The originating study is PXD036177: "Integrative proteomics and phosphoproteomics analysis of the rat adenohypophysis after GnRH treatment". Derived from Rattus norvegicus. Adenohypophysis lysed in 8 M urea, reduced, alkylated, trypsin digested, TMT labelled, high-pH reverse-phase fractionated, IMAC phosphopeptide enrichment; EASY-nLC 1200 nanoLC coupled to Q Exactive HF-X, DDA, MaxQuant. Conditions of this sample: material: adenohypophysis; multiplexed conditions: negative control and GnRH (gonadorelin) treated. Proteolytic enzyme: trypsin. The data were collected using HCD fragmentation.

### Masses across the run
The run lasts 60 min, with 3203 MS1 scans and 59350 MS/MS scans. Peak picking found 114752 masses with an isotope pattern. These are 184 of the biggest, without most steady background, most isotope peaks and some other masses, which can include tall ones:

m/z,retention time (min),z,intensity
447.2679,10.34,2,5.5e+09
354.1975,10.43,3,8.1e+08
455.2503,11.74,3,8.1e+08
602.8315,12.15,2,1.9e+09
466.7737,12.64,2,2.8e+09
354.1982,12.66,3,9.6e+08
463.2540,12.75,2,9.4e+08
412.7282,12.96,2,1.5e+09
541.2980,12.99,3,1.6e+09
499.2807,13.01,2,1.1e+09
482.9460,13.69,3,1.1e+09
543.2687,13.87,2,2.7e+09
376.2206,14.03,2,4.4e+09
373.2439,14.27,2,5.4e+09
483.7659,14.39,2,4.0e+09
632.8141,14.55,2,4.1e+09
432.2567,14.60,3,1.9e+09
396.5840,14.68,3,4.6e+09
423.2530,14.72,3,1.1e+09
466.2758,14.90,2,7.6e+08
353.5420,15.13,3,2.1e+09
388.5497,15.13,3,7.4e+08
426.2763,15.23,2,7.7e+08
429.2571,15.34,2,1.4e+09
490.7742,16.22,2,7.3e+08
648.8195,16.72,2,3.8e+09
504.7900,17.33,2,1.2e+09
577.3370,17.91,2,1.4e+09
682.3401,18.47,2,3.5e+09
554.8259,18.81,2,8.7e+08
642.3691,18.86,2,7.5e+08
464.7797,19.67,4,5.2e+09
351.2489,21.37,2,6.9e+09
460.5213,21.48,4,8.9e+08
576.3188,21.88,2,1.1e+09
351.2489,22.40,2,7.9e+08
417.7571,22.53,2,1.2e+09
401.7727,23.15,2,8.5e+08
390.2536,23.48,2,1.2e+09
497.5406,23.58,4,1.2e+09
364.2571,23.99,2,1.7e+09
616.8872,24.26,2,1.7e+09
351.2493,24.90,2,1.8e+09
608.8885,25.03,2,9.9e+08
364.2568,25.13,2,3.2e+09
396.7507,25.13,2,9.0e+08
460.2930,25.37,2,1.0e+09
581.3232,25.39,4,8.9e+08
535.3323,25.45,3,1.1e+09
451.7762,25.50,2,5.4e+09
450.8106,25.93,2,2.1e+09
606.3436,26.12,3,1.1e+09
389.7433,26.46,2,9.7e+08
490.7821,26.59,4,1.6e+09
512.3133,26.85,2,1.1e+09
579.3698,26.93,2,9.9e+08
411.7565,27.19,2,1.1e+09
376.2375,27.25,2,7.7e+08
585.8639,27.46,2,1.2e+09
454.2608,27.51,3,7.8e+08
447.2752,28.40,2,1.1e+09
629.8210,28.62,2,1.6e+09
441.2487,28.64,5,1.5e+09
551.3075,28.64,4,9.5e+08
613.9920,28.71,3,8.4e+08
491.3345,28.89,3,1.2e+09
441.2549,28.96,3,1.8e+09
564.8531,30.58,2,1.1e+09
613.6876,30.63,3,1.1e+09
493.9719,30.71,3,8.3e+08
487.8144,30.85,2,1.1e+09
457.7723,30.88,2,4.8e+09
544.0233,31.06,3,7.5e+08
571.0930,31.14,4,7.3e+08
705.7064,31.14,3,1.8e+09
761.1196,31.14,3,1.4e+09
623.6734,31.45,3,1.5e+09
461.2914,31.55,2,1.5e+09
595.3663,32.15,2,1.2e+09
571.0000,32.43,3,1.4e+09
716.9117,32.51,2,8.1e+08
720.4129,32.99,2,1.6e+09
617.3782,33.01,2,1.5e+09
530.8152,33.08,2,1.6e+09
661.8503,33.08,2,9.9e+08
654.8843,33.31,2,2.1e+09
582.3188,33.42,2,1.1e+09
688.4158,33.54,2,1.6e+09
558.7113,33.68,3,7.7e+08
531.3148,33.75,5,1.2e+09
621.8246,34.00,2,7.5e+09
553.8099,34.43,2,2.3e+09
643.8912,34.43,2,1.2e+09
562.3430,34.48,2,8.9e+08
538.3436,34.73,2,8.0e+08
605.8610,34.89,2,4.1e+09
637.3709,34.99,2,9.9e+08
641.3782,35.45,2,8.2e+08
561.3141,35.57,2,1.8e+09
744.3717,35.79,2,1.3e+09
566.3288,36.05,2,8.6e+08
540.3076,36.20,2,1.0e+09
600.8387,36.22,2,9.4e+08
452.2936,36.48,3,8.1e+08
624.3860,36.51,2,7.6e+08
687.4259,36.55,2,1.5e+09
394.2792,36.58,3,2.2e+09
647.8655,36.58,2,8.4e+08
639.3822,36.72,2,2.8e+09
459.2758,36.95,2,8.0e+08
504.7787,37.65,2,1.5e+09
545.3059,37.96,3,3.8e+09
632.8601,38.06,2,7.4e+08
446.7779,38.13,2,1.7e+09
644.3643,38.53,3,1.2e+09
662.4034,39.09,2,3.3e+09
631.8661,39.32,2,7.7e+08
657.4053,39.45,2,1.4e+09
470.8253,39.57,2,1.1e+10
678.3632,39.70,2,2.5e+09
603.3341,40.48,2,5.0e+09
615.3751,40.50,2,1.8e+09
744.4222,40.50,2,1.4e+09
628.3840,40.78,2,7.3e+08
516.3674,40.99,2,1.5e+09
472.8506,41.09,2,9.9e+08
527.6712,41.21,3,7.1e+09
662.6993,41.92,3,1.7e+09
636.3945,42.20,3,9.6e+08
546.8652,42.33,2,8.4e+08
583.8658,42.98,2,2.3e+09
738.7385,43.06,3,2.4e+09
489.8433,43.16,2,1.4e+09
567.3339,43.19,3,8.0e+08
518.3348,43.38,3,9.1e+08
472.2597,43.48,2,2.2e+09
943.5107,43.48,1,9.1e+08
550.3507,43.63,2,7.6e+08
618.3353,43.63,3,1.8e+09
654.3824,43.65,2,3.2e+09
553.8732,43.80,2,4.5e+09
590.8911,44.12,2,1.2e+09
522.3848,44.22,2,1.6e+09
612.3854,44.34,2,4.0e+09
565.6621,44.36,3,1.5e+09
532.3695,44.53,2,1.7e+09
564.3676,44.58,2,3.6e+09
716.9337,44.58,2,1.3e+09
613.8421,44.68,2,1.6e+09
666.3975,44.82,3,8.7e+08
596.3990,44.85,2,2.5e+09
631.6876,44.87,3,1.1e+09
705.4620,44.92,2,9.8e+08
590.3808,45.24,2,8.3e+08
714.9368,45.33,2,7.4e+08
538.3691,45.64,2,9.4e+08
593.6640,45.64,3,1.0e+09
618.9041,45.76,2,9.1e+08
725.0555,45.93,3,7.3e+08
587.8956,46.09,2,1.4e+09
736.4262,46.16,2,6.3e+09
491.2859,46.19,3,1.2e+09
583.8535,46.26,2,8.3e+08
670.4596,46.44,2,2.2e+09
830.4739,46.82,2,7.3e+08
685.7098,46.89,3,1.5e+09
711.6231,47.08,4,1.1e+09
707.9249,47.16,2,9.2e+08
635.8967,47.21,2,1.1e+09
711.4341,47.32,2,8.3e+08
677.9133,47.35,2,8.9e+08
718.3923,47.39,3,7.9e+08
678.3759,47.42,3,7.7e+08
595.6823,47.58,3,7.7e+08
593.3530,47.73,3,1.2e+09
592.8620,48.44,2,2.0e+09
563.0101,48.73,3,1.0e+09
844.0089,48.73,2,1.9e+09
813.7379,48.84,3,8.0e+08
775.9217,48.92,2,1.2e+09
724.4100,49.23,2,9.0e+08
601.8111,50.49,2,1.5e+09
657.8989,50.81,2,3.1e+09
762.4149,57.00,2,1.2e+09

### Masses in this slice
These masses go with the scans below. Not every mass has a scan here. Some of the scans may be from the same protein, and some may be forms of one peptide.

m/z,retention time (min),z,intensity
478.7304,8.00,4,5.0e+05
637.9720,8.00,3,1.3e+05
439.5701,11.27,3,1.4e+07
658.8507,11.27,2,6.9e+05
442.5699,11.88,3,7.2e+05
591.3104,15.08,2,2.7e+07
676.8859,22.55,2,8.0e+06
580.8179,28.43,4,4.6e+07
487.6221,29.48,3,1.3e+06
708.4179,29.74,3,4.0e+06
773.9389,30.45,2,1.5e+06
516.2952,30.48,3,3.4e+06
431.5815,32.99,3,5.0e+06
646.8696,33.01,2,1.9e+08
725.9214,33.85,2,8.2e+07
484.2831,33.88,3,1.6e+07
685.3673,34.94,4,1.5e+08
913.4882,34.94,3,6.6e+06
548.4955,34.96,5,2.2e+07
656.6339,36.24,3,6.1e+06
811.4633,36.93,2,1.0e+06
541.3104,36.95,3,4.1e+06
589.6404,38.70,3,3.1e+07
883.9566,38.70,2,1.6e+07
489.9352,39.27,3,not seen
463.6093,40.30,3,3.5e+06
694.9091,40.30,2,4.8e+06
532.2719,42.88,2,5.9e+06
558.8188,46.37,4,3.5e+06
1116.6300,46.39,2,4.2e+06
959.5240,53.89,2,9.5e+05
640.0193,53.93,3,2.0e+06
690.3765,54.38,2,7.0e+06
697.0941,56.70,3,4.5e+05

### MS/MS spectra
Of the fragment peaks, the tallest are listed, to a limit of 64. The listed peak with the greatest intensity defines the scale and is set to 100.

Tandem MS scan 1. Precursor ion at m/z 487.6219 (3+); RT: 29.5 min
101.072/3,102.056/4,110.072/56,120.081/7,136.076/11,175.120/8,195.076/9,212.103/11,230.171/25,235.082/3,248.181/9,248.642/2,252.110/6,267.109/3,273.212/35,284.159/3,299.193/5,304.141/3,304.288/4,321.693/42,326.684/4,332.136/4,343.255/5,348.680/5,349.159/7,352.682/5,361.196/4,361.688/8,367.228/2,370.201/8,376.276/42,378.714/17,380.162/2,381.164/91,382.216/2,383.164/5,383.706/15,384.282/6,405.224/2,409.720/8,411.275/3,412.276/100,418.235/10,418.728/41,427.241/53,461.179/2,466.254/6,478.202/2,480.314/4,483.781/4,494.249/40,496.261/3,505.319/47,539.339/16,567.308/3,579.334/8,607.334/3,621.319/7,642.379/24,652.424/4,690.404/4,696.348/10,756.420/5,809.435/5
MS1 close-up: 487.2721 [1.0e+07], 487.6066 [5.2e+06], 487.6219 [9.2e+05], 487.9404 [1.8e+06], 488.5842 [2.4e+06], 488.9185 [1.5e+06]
Peak labels:
* 376.276 = y1
* 539.339 = y2
* 652.424 = y3
* 367.228 = b1
* 248.642 = b2^2+
* 567.308 = b3
* 284.159 = b3^2+
* 696.348 = b4
* 348.680 = b4^2+
* 809.435 = b5
* 405.224 = b5^2+
* 102.056 = imm. E
* 110.072 = imm. H
* 136.076 = imm. Y
* 230.171 = cleaved tag
Plausible peptides:
1. (tmt)-HEAELLYK(tmt) [99%]
Source protein: E1A-binding protein p400 (Ep400, A0A0G2JU09)

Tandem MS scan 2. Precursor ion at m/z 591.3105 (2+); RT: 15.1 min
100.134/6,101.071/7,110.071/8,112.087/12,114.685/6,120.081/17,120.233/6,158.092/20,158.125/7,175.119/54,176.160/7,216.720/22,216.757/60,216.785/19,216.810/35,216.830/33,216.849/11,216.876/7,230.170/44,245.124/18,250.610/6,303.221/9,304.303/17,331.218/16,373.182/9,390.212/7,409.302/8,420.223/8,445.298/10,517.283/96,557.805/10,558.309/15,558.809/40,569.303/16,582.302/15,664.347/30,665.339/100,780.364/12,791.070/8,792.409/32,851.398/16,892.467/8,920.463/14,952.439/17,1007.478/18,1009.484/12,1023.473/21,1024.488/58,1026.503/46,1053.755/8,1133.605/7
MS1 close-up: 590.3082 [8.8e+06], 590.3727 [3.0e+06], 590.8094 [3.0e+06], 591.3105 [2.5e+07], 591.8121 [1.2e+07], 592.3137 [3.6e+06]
Peak labels:
* 175.119 = y1
* 390.212 = y3
* 665.339 = y5
* 780.364 = y6
* 851.398 = y7
* 331.218 = b1
* 517.283 = b3
* 664.347 = b4
* 792.409 = b5
* 920.463 = b6
* 158.092 = y1-NH3
* 245.124 = y2-NH3
* 373.182 = y3-NH3
* 303.221 = a1
* 892.467 = a6
* 582.302 = parent-H2O^2+
* 101.071 = imm. Q
* 112.087 = imm. R-NH3
* 120.081 = imm. F
* 230.170 = cleaved tag
Plausible peptides:
1. (tmt)-TADFQQSR [99%]
Source protein: Serine protease inhibitor A3N (Serpina3n, P09006)

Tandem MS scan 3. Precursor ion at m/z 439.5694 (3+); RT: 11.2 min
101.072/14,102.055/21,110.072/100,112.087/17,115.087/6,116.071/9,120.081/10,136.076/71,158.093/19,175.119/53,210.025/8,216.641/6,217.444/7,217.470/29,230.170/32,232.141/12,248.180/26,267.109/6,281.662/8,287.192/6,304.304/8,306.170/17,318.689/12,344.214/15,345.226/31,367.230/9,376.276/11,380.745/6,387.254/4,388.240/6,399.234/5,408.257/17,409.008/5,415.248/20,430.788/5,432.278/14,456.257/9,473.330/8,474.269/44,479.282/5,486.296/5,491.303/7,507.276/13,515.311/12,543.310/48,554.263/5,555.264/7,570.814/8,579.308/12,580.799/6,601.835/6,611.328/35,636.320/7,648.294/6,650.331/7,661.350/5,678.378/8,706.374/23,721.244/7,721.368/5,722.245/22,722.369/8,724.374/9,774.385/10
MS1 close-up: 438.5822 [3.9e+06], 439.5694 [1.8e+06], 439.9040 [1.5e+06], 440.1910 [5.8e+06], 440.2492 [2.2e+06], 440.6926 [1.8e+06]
Peak labels:
* 175.119 = y1
* 232.141 = y2
* 345.226 = y3
* 474.269 = y4
* 611.328 = y5
* 306.170 = y5^2+
* 774.385 = y6
* 287.192 = b1
* 415.248 = b2
* 543.310 = b3
* 706.374 = b4
* 158.093 = y1-NH3
* 456.257 = y4-H2O
* 387.254 = a2
* 515.311 = a3
* 678.378 = a4
* 267.109 = int(HE)
* 101.072 = imm. Q
* 102.055 = imm. E
* 110.072 = imm. H
* 112.087 = imm. R-NH3
* 136.076 = imm. Y
* 230.170 = cleaved tag
Plausible peptides:
1. (tmt)-GQQYHEIGR [99%]
Source protein: Sodium-driven chloride bicarbonate exchanger (Slc4a10, Q80ZA5) (or a close relative)

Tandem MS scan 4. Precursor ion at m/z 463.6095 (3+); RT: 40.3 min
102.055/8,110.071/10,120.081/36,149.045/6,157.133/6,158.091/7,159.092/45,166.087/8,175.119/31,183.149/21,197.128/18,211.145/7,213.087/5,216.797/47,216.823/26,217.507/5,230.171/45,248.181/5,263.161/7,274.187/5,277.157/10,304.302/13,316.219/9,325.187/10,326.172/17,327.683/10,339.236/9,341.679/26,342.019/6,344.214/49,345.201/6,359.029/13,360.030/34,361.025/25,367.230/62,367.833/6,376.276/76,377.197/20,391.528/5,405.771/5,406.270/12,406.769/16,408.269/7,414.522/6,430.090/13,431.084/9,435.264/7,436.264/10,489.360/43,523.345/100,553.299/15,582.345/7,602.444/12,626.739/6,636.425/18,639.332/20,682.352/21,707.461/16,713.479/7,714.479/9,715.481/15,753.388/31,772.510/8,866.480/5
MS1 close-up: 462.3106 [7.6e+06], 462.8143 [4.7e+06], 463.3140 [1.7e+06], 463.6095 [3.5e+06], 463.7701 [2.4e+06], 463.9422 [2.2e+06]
Peak labels:
* 376.276 = y1
* 523.345 = y2
* 636.425 = y3
* 707.461 = y4
* 367.230 = b1
* 277.157 = b2^2+
* 682.352 = b3
* 341.679 = b3^2+
* 753.388 = b4
* 377.197 = b4^2+
* 866.480 = b5
* 339.236 = a1
* 102.055 = imm. E
* 110.071 = imm. H
* 120.081 = imm. F
* 159.092 = imm. W
* 230.171 = cleaved tag
Plausible peptides:
1. (tmt)-HWEAIFK(tmt) [99%]
Source protein: E1A-binding protein p400 (Ep400, A0A0G2JU09)

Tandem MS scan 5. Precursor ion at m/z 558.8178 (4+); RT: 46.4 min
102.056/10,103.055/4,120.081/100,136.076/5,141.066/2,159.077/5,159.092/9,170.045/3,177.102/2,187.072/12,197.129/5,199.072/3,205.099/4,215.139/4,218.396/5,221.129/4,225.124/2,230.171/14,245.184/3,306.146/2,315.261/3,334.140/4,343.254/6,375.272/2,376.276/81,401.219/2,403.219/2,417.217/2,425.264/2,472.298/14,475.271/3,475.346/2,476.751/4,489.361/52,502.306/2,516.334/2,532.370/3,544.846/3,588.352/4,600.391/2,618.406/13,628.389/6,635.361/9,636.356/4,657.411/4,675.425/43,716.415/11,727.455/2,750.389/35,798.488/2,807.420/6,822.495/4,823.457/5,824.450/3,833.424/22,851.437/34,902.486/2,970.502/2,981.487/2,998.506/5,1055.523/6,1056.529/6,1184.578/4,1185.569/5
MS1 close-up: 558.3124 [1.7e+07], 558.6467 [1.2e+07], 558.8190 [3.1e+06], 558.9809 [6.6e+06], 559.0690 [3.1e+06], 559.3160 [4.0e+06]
Peak labels:
* 376.276 = y1
* 475.346 = y2
* 532.370 = y3
* 628.389 = b4
* 727.455 = b5
* 798.488 = b6
* 851.437 = y16-H2O^2+
* 600.391 = a4
* 102.056 = imm. E
* 230.171 = cleaved tag
Plausible peptides:
1. (tmt)-AVLDVAETGTEAAAATGVK(tmt) [90%]
Source protein: Serine protease inhibitor A3N (Serpina3n, P09006)

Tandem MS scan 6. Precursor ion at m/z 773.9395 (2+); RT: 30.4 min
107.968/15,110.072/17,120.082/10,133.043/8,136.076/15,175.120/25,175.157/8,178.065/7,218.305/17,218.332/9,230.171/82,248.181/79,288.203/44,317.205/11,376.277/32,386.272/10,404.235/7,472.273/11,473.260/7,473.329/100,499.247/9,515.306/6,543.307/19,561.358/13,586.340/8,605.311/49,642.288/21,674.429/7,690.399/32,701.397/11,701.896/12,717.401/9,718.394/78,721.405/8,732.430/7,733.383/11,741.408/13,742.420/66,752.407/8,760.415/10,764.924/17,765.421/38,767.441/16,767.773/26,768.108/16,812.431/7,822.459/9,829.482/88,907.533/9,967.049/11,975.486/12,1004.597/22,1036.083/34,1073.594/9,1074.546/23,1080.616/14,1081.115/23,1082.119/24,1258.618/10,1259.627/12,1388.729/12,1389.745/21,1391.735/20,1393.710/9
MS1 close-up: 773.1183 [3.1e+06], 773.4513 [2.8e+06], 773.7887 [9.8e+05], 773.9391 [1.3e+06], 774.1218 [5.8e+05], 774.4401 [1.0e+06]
Peak labels:
* 376.277 = y1
* 473.329 = y2
* 732.430 = y4
* 829.482 = y5
* 317.205 = b1
* 404.235 = b2
* 605.311 = b4
* 718.394 = b5
* 975.486 = b7
* 1074.546 = b8
* 473.260 = b3-H2O
* 690.399 = a5
* 765.421 = parent-NH3^2+
* 133.043 = imm. C(cam)
* 230.171 = cleaved tag
Plausible peptides:
1. (tmt)-SSSNIPC(cam)VPK(tmt) [99%]
Source protein: E3 ubiquitin-protein ligase (Ubr3, D4A7F0)

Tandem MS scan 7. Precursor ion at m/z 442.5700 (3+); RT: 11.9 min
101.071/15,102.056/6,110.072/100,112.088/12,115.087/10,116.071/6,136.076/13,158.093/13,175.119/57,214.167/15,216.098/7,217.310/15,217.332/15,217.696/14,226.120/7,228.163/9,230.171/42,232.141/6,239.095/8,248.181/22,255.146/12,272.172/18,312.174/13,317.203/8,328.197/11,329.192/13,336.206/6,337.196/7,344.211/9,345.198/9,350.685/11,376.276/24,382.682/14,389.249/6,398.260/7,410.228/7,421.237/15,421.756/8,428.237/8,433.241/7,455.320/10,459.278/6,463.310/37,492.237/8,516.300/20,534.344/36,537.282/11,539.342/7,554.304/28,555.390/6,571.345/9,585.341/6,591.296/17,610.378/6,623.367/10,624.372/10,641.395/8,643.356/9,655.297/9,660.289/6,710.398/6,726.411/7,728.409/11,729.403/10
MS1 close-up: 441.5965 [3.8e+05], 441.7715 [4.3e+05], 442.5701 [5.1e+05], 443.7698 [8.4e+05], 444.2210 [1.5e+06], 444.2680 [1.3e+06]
Peak labels:
* 376.276 = y1
* 463.310 = y2
* 534.344 = y3
* 336.206 = y4^2+
* 345.198 = b1
* 492.237 = b2
* 655.297 = b3
* 428.237 = b2-CH4SO
* 591.296 = b3-CH4SO
* 317.203 = a1
* 421.237 = parent-CH4SO^3+
* 110.072 = imm. H
* 136.076 = imm. Y
* 230.171 = cleaved tag
Plausible peptides:
1. (tmt)-DM(ox)YHASK(tmt) [99%]
Source protein: Zinc finger CCCH-type with G patch domain-containing protein (Zgpat, Q5PPF5)

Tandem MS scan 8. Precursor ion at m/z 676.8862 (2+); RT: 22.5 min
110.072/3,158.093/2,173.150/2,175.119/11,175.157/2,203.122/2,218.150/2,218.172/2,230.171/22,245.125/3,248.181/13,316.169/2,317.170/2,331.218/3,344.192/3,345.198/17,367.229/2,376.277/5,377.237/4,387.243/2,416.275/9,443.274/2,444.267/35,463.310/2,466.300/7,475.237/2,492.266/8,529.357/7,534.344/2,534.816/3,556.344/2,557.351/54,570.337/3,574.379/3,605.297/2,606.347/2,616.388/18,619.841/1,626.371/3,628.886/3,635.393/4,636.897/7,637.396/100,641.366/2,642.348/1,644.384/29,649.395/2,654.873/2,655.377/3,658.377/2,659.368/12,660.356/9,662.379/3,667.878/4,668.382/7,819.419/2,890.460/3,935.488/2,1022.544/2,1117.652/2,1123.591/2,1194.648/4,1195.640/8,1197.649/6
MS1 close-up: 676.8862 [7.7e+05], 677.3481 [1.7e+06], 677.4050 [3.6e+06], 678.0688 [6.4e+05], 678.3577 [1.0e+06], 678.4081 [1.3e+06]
Peak labels:
* 376.277 = y1
* 463.310 = y2
* 534.344 = y3
* 635.393 = y4
* 1022.544 = y7
* 331.218 = b1
* 605.297 = b3
* 819.419 = b5
* 890.460 = b6
* 667.878 = parent-H2O^2+
* 668.382 = parent-NH3^2+
* 230.171 = cleaved tag
Plausible peptides:
1. (tmt)-TNC(cam)LTASK(tmt) [80%]
Source protein: Malate dehydrogenase, cytoplasmic (Mdh1, O88989), if the peptide is right

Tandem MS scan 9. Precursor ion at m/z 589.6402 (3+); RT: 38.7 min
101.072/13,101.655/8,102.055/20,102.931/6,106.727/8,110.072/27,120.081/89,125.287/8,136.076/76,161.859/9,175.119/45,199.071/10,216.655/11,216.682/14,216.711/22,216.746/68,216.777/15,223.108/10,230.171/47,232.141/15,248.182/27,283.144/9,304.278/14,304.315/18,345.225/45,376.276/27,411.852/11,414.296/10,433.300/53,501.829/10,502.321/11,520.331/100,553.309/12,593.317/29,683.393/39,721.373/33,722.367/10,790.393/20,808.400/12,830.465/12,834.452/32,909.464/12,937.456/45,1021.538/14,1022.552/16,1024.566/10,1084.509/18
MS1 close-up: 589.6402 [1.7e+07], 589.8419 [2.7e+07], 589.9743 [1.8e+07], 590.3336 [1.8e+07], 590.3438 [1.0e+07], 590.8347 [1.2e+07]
Peak labels:
* 376.276 = y1
* 433.300 = y2
* 520.331 = y3
* 683.393 = y4
* 830.465 = y5
* 593.317 = b3
* 721.373 = b4
* 808.400 = b5
* 937.456 = b6
* 1084.509 = b7
* 502.321 = y3-H2O
* 790.393 = b5-H2O
* 101.072 = imm. Q
* 102.055 = imm. E
* 120.081 = imm. F
* 136.076 = imm. Y
* 230.171 = cleaved tag
Plausible peptides:
1. (tmt)-DTFQSEFYSGK(tmt) [99%]
Source protein: Serine protease inhibitor A3N (Serpina3n, P09006)

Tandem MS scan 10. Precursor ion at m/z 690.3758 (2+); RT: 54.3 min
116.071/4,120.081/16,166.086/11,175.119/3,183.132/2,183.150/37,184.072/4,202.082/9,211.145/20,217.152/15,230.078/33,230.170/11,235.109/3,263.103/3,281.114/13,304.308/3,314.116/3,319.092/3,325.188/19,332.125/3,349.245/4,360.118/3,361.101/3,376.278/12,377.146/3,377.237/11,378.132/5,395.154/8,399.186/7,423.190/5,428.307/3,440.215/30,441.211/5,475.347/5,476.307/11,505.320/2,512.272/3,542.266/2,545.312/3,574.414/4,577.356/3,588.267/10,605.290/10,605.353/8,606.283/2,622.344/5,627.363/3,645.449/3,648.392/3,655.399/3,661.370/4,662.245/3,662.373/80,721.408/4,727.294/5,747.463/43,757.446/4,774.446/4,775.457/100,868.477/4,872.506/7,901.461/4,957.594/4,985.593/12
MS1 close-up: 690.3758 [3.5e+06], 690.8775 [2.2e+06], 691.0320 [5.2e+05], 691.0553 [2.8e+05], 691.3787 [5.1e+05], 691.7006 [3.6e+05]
Peak labels:
* 166.086 = y1
* 281.114 = y2
* 395.154 = y3
* 605.290 = y5
* 377.237 = b1
* 476.307 = b2
* 605.353 = b3
* 662.373 = b4
* 775.457 = b5
* 872.506 = b6
* 985.593 = b7
* 263.103 = y2-H2O
* 377.146 = y3-H2O
* 378.132 = y3-NH3
* 588.267 = y5-NH3
* 757.446 = b5-H2O
* 349.245 = a1
* 577.356 = a3
* 747.463 = a5
* 957.594 = a7
* 183.150 = int(LP-CO)
* 202.082 = int(ND-CO)
* 211.145 = int(LP)
* 230.078 = int(ND)
* 325.188 = int(PIN)
* 440.215 = int(PIND)
* 120.081 = imm. F
* 230.170 = cleaved tag
Plausible peptides:
1. (tmt)-FVEGLPINDF [99%]
Source protein: Malate dehydrogenase, cytoplasmic (Mdh1, O88989)

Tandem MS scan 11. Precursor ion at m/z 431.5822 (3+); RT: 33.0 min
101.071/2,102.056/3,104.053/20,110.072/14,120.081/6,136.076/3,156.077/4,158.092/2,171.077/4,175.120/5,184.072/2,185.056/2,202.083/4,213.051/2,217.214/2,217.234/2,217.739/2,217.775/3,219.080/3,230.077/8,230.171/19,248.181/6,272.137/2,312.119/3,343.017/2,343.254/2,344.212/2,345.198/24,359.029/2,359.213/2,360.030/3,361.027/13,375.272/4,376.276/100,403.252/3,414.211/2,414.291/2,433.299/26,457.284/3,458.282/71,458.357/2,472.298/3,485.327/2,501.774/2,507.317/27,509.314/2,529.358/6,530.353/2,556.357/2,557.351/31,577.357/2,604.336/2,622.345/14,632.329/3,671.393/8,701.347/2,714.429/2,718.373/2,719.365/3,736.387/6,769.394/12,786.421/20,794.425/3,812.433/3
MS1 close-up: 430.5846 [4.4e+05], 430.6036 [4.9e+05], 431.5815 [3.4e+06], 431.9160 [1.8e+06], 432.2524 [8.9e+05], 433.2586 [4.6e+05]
Peak labels:
* 376.276 = y1
* 507.317 = y2
* 622.345 = y3
* 736.387 = y4
* 345.198 = b1
* 458.282 = b2
* 557.351 = b3
* 671.393 = b4
* 786.421 = b5
* 604.336 = y3-H2O
* 718.373 = y4-H2O
* 719.365 = y4-NH3
* 769.394 = b5-NH3
* 529.358 = a3
* 202.083 = int(ND-CO)
* 230.077 = int(ND)
* 104.053 = imm. M
* 230.171 = cleaved tag
Plausible peptides:
1. (tmt)-DLVNDMK(tmt) [99%]
Source protein: Annexin A5 (Anxa5, P14668)

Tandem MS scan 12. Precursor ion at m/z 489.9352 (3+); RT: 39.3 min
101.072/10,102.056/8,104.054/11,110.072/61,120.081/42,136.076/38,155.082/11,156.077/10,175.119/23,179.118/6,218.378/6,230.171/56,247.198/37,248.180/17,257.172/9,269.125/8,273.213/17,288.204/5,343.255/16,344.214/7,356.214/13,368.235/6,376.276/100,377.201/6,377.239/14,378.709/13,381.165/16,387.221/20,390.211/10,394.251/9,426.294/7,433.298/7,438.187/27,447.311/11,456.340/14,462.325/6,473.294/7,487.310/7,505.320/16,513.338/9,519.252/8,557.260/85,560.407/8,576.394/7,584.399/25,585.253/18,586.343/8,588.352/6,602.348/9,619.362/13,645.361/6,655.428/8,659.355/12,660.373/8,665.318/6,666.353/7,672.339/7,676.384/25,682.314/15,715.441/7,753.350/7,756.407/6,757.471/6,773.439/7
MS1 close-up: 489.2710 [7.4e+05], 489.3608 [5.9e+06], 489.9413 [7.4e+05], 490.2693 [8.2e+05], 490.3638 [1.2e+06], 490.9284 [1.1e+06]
Peak labels:
* 175.119 = y1
* 390.211 = y3
* 519.252 = y4
* 682.314 = y5
* 753.350 = y6
* 343.255 = b1
* 456.340 = b2
* 584.399 = b3
* 715.441 = b4
* 101.072 = imm. Q
* 102.056 = imm. E
* 104.054 = imm. M
* 136.076 = imm. Y
* 230.171 = cleaved tag
Plausible peptides:
1. (tmt)-LIQMAYESQR [99%]
Source protein: E3 ubiquitin-protein ligase LRSAM1 (Lrsam1, A0A8I6AEY5)

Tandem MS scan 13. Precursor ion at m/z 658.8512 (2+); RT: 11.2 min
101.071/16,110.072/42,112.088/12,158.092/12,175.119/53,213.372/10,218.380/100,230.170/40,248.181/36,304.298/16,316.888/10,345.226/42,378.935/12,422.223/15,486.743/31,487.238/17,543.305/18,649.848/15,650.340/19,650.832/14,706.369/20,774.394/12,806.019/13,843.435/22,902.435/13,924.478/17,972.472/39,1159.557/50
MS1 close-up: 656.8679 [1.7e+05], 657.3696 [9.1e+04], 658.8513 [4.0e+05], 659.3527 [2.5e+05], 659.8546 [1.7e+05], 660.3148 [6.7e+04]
Same neutral mass as scan 3, in a different charge state and at about the same time. Recurring here: that scan's b3, b4, y1, y3 and y6.
Peak labels:
* 175.119 = y1
* 345.226 = y3
* 774.394 = y6
* 902.435 = y7
* 543.305 = b3
* 706.369 = b4
* 843.435 = b5
* 422.223 = b5^2+
* 972.472 = b6
* 486.743 = b6^2+
* 158.092 = y1-NH3
* 649.848 = parent-H2O^2+
* 650.340 = parent-NH3^2+
* 101.071 = imm. Q
* 110.072 = imm. H
* 112.088 = imm. R-NH3
* 230.170 = cleaved tag
Plausible peptides:
1. (tmt)-GQQYHEIGR [99%]
Source protein: Sodium-driven chloride bicarbonate exchanger (Slc4a10, Q80ZA5) (or a close relative)

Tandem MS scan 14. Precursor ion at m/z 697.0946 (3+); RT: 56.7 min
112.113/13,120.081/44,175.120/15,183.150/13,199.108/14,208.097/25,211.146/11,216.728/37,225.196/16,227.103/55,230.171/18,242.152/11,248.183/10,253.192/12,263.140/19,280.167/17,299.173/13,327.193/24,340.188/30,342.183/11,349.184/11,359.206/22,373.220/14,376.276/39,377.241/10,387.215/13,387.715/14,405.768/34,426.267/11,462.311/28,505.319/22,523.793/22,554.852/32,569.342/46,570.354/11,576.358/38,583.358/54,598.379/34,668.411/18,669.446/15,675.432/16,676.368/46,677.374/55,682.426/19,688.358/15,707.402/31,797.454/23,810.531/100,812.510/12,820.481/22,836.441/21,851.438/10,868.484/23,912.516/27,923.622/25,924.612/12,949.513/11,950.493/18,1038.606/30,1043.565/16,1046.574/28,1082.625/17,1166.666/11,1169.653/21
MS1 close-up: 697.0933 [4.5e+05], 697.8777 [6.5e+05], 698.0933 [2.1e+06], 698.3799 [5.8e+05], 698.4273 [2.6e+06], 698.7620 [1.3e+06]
Peak labels:
* 175.120 = y1
* 359.206 = y3
* 569.342 = y5
* 668.411 = y6
* 797.454 = y7
* 868.484 = y8
* 1038.606 = y10
* 1166.666 = y11
* 598.379 = b4
* 810.531 = b6
* 923.622 = b7
* 342.183 = y3-NH3
* 242.152 = int(GLA)
* 299.173 = int(LQG)
* 230.171 = cleaved tag
Plausible peptides:
1. (tmt)-LSPAVLLQGLAEVPIPSR [99%]
Source protein: Sodium-driven chloride bicarbonate exchanger (Slc4a10, Q80ZA5)

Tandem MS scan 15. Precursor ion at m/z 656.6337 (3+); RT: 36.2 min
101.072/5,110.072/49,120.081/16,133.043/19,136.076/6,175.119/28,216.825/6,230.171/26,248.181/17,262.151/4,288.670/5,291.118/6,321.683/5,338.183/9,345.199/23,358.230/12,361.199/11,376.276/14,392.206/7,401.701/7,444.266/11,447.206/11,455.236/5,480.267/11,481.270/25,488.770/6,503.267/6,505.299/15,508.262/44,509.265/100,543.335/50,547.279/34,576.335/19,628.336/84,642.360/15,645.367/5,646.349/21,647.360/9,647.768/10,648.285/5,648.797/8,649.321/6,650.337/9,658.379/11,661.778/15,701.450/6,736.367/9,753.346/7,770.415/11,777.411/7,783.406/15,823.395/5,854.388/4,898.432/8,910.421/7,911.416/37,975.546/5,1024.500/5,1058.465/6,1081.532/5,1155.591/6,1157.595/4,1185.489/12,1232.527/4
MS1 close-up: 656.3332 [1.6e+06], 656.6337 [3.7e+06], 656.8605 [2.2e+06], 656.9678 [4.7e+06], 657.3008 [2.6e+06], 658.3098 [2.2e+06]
Peak labels:
* 175.119 = y1
* 361.199 = y2
* 547.279 = y3
* 646.349 = y4
* 783.406 = y5
* 392.206 = y5^2+
* 898.432 = y6
* 1058.465 = y7
* 1232.527 = y9
* 358.230 = b1
* 505.299 = b2
* 576.335 = b3
* 736.367 = b4
* 823.395 = b5
* 1185.489 = b8
* 661.778 = b9^2+
* 628.336 = y4-H2O
* 101.072 = imm. Q
* 110.072 = imm. H
* 120.081 = imm. F
* 133.043 = imm. C(cam)
* 230.171 = cleaved tag
Plausible peptides:
1. (tmt)-QFAC(cam)SSC(cam)DHVWWR [99%]
Source protein: Shiftless antiviral inhibitor of ribosomal frameshifting protein homolog (Shfl, Q5RJN4)

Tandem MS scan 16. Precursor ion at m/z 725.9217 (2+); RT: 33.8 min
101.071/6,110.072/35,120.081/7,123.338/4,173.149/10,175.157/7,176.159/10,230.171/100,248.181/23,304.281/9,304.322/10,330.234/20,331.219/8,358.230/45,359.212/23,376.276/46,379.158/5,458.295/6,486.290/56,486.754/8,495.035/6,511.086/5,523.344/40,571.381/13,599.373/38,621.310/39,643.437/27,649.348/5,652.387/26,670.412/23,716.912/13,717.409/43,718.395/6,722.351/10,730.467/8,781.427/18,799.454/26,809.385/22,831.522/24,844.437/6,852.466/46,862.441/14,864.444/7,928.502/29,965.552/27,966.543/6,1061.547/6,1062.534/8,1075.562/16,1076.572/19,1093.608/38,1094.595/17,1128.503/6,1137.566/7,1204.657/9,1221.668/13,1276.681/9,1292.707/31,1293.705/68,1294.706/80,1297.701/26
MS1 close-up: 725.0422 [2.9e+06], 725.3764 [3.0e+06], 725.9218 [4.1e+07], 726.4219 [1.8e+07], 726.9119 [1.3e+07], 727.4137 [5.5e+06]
Peak labels:
* 376.276 = y1
* 523.344 = y2
* 652.387 = y3
* 781.427 = y4
* 852.466 = y5
* 965.552 = y6
* 1093.608 = y7
* 358.230 = b1
* 486.290 = b2
* 599.373 = b3
* 670.412 = b4
* 799.454 = b5
* 928.502 = b6
* 1075.562 = b7
* 1076.572 = y7-NH3
* 330.234 = a1
* 458.295 = a2
* 571.381 = a3
* 716.912 = parent-H2O^2+
* 717.409 = parent-NH3^2+
* 101.071 = imm. Q
* 120.081 = imm. F
* 230.171 = cleaved tag
Plausible peptides:
1. (tmt)-QQIAEEFK(tmt) [99%]
Source protein: Annexin A5 (Anxa5, P14668)

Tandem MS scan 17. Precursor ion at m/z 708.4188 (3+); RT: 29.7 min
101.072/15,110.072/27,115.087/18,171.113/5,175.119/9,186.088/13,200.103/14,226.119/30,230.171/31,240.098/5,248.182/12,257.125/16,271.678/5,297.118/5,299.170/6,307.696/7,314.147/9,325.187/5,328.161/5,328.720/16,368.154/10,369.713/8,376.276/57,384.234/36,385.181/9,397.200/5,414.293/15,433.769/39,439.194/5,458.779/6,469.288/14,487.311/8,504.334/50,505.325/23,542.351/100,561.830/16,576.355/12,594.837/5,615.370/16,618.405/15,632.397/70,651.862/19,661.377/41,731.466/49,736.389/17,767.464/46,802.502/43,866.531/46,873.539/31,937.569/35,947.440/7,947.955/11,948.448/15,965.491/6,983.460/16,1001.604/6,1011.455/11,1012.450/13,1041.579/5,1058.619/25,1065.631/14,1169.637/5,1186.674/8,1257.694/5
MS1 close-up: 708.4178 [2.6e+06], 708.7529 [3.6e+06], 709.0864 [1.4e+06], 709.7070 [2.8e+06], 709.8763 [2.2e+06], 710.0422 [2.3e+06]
Peak labels:
* 376.276 = y1
* 504.334 = y2
* 632.397 = y3
* 731.466 = y4
* 802.502 = y5
* 873.539 = y6
* 1001.604 = y7
* 1058.619 = y8
* 1186.674 = y9
* 414.293 = b2
* 542.351 = b3
* 767.464 = b5
* 866.531 = b6
* 937.569 = b7
* 1065.631 = b8
* 487.311 = y2-NH3
* 615.370 = y3-NH3
* 1041.579 = y8-NH3
* 1169.637 = y9-NH3
* 171.113 = int(VA)
* 186.088 = int(QG)
* 200.103 = int(AQ)
* 226.119 = int(QP)
* 257.125 = int(QQ)
* 299.170 = int(QVA)
* 314.147 = int(QGQ)
* 325.187 = int(PQV)
* 328.161 = int(GQAA)
* 385.181 = int(AQGQ)
* 101.072 = imm. Q
* 230.171 = cleaved tag
Plausible peptides:
1. (tmt)-AIQPQVAQGQAAVQQK(tmt) [99%]
Source protein: E1A-binding protein p400 (Ep400, A0A0G2JU09)

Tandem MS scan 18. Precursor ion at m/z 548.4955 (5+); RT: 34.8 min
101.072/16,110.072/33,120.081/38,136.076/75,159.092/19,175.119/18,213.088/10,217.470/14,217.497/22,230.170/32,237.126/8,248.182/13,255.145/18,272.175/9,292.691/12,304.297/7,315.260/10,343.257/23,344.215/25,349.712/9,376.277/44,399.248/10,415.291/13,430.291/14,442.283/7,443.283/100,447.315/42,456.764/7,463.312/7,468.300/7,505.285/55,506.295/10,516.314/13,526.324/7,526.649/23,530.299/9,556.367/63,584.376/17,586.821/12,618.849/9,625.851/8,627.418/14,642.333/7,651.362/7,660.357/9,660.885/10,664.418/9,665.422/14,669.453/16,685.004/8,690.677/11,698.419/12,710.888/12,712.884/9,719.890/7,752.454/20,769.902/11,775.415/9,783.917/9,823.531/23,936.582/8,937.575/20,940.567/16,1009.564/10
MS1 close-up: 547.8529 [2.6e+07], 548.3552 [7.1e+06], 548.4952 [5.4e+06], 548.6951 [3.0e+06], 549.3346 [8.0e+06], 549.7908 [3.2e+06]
Peak labels:
* 376.277 = y1
* 447.315 = y2
* 584.376 = y3
* 292.691 = y3^2+
* 698.419 = y4
* 349.712 = y4^2+
* 399.248 = y5^2+
* 456.764 = y6^2+
* 1009.564 = y7
* 505.285 = y7^2+
* 586.821 = y8^2+
* 690.677 = y16^3+
* 344.215 = b1
* 443.283 = b2
* 556.367 = b3
* 669.453 = b4
* 625.851 = b9^2+
* 719.890 = b11^2+
* 783.917 = b12^2+
* 430.291 = y2-NH3
* 642.333 = y9-NH3^2+
* 660.357 = b10-H2O^2+
* 710.888 = b11-H2O^2+
* 775.415 = b12-NH3^2+
* 415.291 = a2
* 213.088 = int(PD)
* 101.072 = imm. Q
* 110.072 = imm. H
* 136.076 = imm. Y
* 159.092 = imm. W
* 230.170 = cleaved tag
Plausible peptides:
1. (tmt)-NVIIWGNHSSTQYPDVNHAK(tmt) [99%]
Source protein: Malate dehydrogenase, cytoplasmic (Mdh1, O88989)

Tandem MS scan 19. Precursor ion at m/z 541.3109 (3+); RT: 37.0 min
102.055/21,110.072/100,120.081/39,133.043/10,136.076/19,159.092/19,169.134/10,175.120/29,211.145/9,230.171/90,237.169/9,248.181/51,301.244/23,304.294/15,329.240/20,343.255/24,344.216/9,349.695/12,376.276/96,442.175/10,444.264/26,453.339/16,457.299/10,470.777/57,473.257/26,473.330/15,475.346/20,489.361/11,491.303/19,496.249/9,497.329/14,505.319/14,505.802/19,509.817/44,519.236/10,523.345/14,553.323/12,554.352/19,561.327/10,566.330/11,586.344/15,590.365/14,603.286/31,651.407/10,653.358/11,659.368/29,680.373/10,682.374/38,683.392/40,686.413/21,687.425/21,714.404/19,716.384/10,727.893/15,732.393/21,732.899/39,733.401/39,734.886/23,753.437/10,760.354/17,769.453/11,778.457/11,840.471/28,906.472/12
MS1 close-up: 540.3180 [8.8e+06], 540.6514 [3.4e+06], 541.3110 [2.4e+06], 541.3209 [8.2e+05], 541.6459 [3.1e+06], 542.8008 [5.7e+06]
Peak labels:
* 175.120 = y1
* 553.323 = y4
* 753.437 = y6
* 840.471 = y7
* 343.255 = b1
* 554.352 = b3
* 683.392 = b4
* 102.055 = imm. E
* 110.072 = imm. H
* 230.171 = cleaved tag
Plausible peptides:
1. (tmt)-LPNEVSSLQHLR [90%]
Source protein: Leucine rich repeat containing 20 (Lrrc20, F1LUD9)

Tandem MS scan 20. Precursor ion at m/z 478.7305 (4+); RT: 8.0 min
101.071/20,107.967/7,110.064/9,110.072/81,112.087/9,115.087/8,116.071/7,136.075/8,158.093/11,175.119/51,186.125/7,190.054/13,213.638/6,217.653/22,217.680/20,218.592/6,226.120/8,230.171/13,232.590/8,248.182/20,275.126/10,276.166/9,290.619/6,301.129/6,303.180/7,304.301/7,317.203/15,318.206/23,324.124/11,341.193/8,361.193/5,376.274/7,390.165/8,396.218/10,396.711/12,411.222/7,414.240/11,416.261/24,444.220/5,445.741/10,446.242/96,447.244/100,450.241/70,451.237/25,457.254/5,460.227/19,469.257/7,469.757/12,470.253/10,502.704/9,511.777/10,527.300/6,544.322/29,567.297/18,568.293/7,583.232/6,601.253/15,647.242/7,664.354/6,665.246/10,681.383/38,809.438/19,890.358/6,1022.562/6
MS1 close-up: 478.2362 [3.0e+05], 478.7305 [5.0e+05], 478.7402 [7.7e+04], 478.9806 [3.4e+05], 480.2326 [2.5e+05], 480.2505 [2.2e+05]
Peak labels:
* 175.119 = y1
* 303.180 = y2
* 416.261 = y3
* 544.322 = y4
* 681.383 = y5
* 341.193 = y5^2+
* 809.438 = y6
* 511.777 = y8^2+
* 190.054 = b1
* 232.590 = b3^2+
* 665.246 = b6
* 890.358 = b8
* 502.704 = b9^2+
* 158.093 = y1-NH3
* 527.300 = y4-NH3
* 664.354 = y5-NH3
* 396.711 = y6-NH3^2+
* 446.242 = y7-NH3^2+
* 567.297 = y9-NH3^2+
* 601.253 = b6-CH4SO
* 647.242 = b6-H2O
* 324.124 = b6-H2O^2+
* 226.120 = int(PQ)
* 275.126 = int(HH)
* 101.071 = imm. Q
* 110.072 = imm. H
* 112.087 = imm. R-NH3
Plausible peptides:
1. (ac)-M(ox)HHGSGPQNVQHQLQR [99%]
Source protein: E1A-binding protein p400 (Ep400, A0A0G2JU09)

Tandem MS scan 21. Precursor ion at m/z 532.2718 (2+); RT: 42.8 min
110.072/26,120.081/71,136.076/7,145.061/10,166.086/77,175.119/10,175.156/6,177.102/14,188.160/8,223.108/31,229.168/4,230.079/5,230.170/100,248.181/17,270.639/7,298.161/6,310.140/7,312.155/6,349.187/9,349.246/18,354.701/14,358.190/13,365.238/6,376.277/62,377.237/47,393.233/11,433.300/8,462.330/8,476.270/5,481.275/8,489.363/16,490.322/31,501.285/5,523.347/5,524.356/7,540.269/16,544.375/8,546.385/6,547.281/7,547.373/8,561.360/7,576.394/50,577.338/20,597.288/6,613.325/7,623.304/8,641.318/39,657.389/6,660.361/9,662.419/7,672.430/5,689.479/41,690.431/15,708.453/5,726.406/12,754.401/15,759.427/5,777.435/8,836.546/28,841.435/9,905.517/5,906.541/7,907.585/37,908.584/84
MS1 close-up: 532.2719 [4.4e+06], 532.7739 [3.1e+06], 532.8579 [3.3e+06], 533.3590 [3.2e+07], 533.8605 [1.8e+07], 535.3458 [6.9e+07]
Peak labels:
* 166.086 = y1
* 223.108 = y2
* 310.140 = y3
* 393.233 = b1
* 540.269 = b2
* 641.318 = b3
* 754.401 = b4
* 841.435 = b5
* 476.270 = b2-CH4SO
* 623.304 = b3-H2O
* 777.435 = b5-CH4SO
* 365.238 = a1
* 613.325 = a3
* 726.406 = a4
* 120.081 = imm. F
* 136.076 = imm. Y
* 230.170 = cleaved tag
Plausible peptides:
1. (tmt)-YM(ox)TISGF [99%]
Source protein: Annexin A5 (Anxa5, P14668)

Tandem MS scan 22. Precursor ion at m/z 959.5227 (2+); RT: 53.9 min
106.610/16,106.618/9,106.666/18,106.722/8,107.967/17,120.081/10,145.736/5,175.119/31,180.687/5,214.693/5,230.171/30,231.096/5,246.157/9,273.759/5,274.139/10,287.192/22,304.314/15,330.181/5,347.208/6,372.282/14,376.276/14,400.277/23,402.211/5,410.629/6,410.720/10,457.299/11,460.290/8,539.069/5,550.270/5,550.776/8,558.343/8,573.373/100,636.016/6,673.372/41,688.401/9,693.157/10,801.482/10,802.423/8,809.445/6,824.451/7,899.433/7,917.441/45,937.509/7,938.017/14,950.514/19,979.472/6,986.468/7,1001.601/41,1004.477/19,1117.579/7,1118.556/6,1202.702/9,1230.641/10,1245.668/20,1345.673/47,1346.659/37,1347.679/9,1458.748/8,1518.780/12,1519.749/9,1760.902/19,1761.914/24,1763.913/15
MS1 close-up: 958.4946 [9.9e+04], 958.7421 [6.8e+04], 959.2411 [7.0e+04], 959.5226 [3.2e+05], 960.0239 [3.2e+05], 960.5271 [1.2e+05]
Peak labels:
* 175.119 = y1
* 246.157 = y2
* 347.208 = y3
* 460.290 = y4
* 573.373 = y5
* 688.401 = y6
* 801.482 = y7
* 1001.601 = y9
* 1245.668 = y11
* 1518.780 = y14
* 287.192 = b1
* 400.277 = b2
* 457.299 = b3
* 558.343 = b4
* 673.372 = b5
* 802.423 = b6
* 917.441 = b7
* 1004.477 = b8
* 1230.641 = b10
* 1345.673 = b11
* 1458.748 = b12
* 330.181 = y3-NH3
* 899.433 = b7-H2O
* 986.468 = b8-H2O
* 372.282 = a2
* 950.514 = parent-H2O^2+
* 230.171 = cleaved tag
Plausible peptides:
1. (tmt)-GLGTDEDSILN(deam)LLTAR [99%]
Source protein: Annexin A5 (Anxa5, P14668)

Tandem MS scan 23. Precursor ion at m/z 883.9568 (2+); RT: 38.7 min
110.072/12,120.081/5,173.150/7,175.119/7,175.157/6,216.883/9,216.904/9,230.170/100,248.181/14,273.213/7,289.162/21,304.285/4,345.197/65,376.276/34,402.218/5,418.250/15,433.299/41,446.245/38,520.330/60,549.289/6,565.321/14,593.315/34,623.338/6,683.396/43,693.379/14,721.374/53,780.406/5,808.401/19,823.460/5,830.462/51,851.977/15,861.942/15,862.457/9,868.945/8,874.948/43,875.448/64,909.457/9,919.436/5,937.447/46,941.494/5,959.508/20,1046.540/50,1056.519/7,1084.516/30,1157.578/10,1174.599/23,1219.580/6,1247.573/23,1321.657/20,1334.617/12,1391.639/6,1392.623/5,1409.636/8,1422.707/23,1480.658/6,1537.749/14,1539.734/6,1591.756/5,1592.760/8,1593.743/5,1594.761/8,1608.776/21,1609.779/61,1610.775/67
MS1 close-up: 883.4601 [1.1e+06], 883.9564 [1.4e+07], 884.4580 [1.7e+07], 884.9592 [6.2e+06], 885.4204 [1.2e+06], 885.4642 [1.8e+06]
Same neutral mass as scan 9, in a different charge state and at about the same time. The peaks in common include that scan's b5, b6, b7, y1, y2, y3, y4 and y5.
Peak labels:
* 376.276 = y1
* 433.299 = y2
* 520.330 = y3
* 683.396 = y4
* 830.462 = y5
* 959.508 = y6
* 1046.540 = y7
* 1174.599 = y8
* 1321.657 = y9
* 1422.707 = y10
* 345.197 = b1
* 446.245 = b2
* 593.315 = b3
* 721.374 = b4
* 808.401 = b5
* 937.447 = b6
* 1084.516 = b7
* 1247.573 = b8
* 1334.617 = b9
* 1391.639 = b10
* 941.494 = y6-H2O
* 1157.578 = y8-NH3
* 919.436 = b6-H2O
* 418.250 = a2
* 565.321 = a3
* 693.379 = a4
* 780.406 = a5
* 909.457 = a6
* 1056.519 = a7
* 1219.580 = a8
* 874.948 = parent-H2O^2+
* 875.448 = parent-NH3^2+
* 120.081 = imm. F
* 230.170 = cleaved tag
Plausible peptides:
1. (tmt)-DTFQSEFYSGK(tmt) [99%]
Source protein: Serine protease inhibitor A3N (Serpina3n, P09006)

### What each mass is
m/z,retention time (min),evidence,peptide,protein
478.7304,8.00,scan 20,(ac)-M(ox)HHGSGPQNVQHQLQR,Ep400
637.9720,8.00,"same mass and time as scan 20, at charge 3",(ac)-M(ox)HHGSGPQNVQHQLQR,Ep400
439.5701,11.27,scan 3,(tmt)-GQQYHEIGR,Slc4a10 (or a close relative)
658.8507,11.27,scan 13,(tmt)-GQQYHEIGR,Slc4a10 (or a close relative)
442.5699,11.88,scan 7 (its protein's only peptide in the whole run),(tmt)-DM(ox)YHASK(tmt),Zgpat (rests on one peptide)
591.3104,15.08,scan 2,(tmt)-TADFQQSR,Serpina3n
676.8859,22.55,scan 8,(tmt)-TNC(cam)LTASK(tmt) (uncertain),"Mdh1, if the peptide is right"
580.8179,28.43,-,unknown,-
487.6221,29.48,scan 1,(tmt)-HEAELLYK(tmt),Ep400
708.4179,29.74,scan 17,(tmt)-AIQPQVAQGQAAVQQK(tmt),Ep400
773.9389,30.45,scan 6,(tmt)-SSSNIPC(cam)VPK(tmt),Ubr3
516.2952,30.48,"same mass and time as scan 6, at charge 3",(tmt)-SSSNIPC(cam)VPK(tmt),Ubr3
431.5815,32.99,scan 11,(tmt)-DLVNDMK(tmt),Anxa5
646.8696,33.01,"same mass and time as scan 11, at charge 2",(tmt)-DLVNDMK(tmt),Anxa5
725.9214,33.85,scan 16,(tmt)-QQIAEEFK(tmt),Anxa5
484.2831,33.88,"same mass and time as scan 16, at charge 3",(tmt)-QQIAEEFK(tmt),Anxa5
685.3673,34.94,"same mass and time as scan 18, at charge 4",(tmt)-NVIIWGNHSSTQYPDVNHAK(tmt),Mdh1
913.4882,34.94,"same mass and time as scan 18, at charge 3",(tmt)-NVIIWGNHSSTQYPDVNHAK(tmt),Mdh1
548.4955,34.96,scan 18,(tmt)-NVIIWGNHSSTQYPDVNHAK(tmt),Mdh1
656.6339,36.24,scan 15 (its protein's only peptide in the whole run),(tmt)-QFAC(cam)SSC(cam)DHVWWR,Shfl (rests on one peptide)
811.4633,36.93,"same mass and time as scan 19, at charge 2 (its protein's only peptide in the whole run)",(tmt)-LPNEVSSLQHLR,Lrrc20 (rests on one peptide)
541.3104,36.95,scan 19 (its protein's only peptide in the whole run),(tmt)-LPNEVSSLQHLR,Lrrc20 (rests on one peptide)
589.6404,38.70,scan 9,(tmt)-DTFQSEFYSGK(tmt),Serpina3n
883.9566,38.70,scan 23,(tmt)-DTFQSEFYSGK(tmt),Serpina3n
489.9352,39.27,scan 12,(tmt)-LIQMAYESQR,Lrsam1
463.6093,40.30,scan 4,(tmt)-HWEAIFK(tmt),Ep400
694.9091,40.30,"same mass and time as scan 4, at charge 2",(tmt)-HWEAIFK(tmt),Ep400
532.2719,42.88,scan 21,(tmt)-YM(ox)TISGF,Anxa5
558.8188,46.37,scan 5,(tmt)-AVLDVAETGTEAAAATGVK(tmt),Serpina3n
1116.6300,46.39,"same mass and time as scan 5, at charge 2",(tmt)-AVLDVAETGTEAAAATGVK(tmt),Serpina3n
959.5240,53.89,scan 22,(tmt)-GLGTDEDSILN(deam)LLTAR,Anxa5
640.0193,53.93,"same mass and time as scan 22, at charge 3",(tmt)-GLGTDEDSILN(deam)LLTAR,Anxa5
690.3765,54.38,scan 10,(tmt)-FVEGLPINDF,Mdh1
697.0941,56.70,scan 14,(tmt)-LSPAVLLQGLAEVPIPSR,Slc4a10

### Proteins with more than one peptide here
- Scans 1, 4, 17 and 20: 4 peptides of E1A-binding protein p400 (Ep400, A0A0G2JU09). These scans cover residues 1-16, 1230-1236, 1424-1431 and 2972-2987 of its 3152 residues.
- Scans 2, 5, 9 and 23: 3 peptides of Serine protease inhibitor A3N (Serpina3n, P09006). These scans cover residues 165-172, 223-233 and 359-377 of its 418 residues.
- Scans 3, 13 and 14: 2 peptides of Sodium-driven chloride bicarbonate exchanger (Slc4a10, Q80ZA5). These scans cover residues 351-368 and 380-388 of its 1117 residues. 1 of the peptides could also come from a close relative.
- Scans 10 and 18: 2 peptides of Malate dehydrogenase, cytoplasmic (Mdh1, O88989). These scans cover residues 180-199 and 299-308 of its 334 residues. Scan 8 may belong here too.
- Scans 11, 16, 21 and 22: 4 peptides of Annexin A5 (Anxa5, P14668). These scans cover residues 28-43, 49-56, 62-68 and 211-217 of its 319 residues.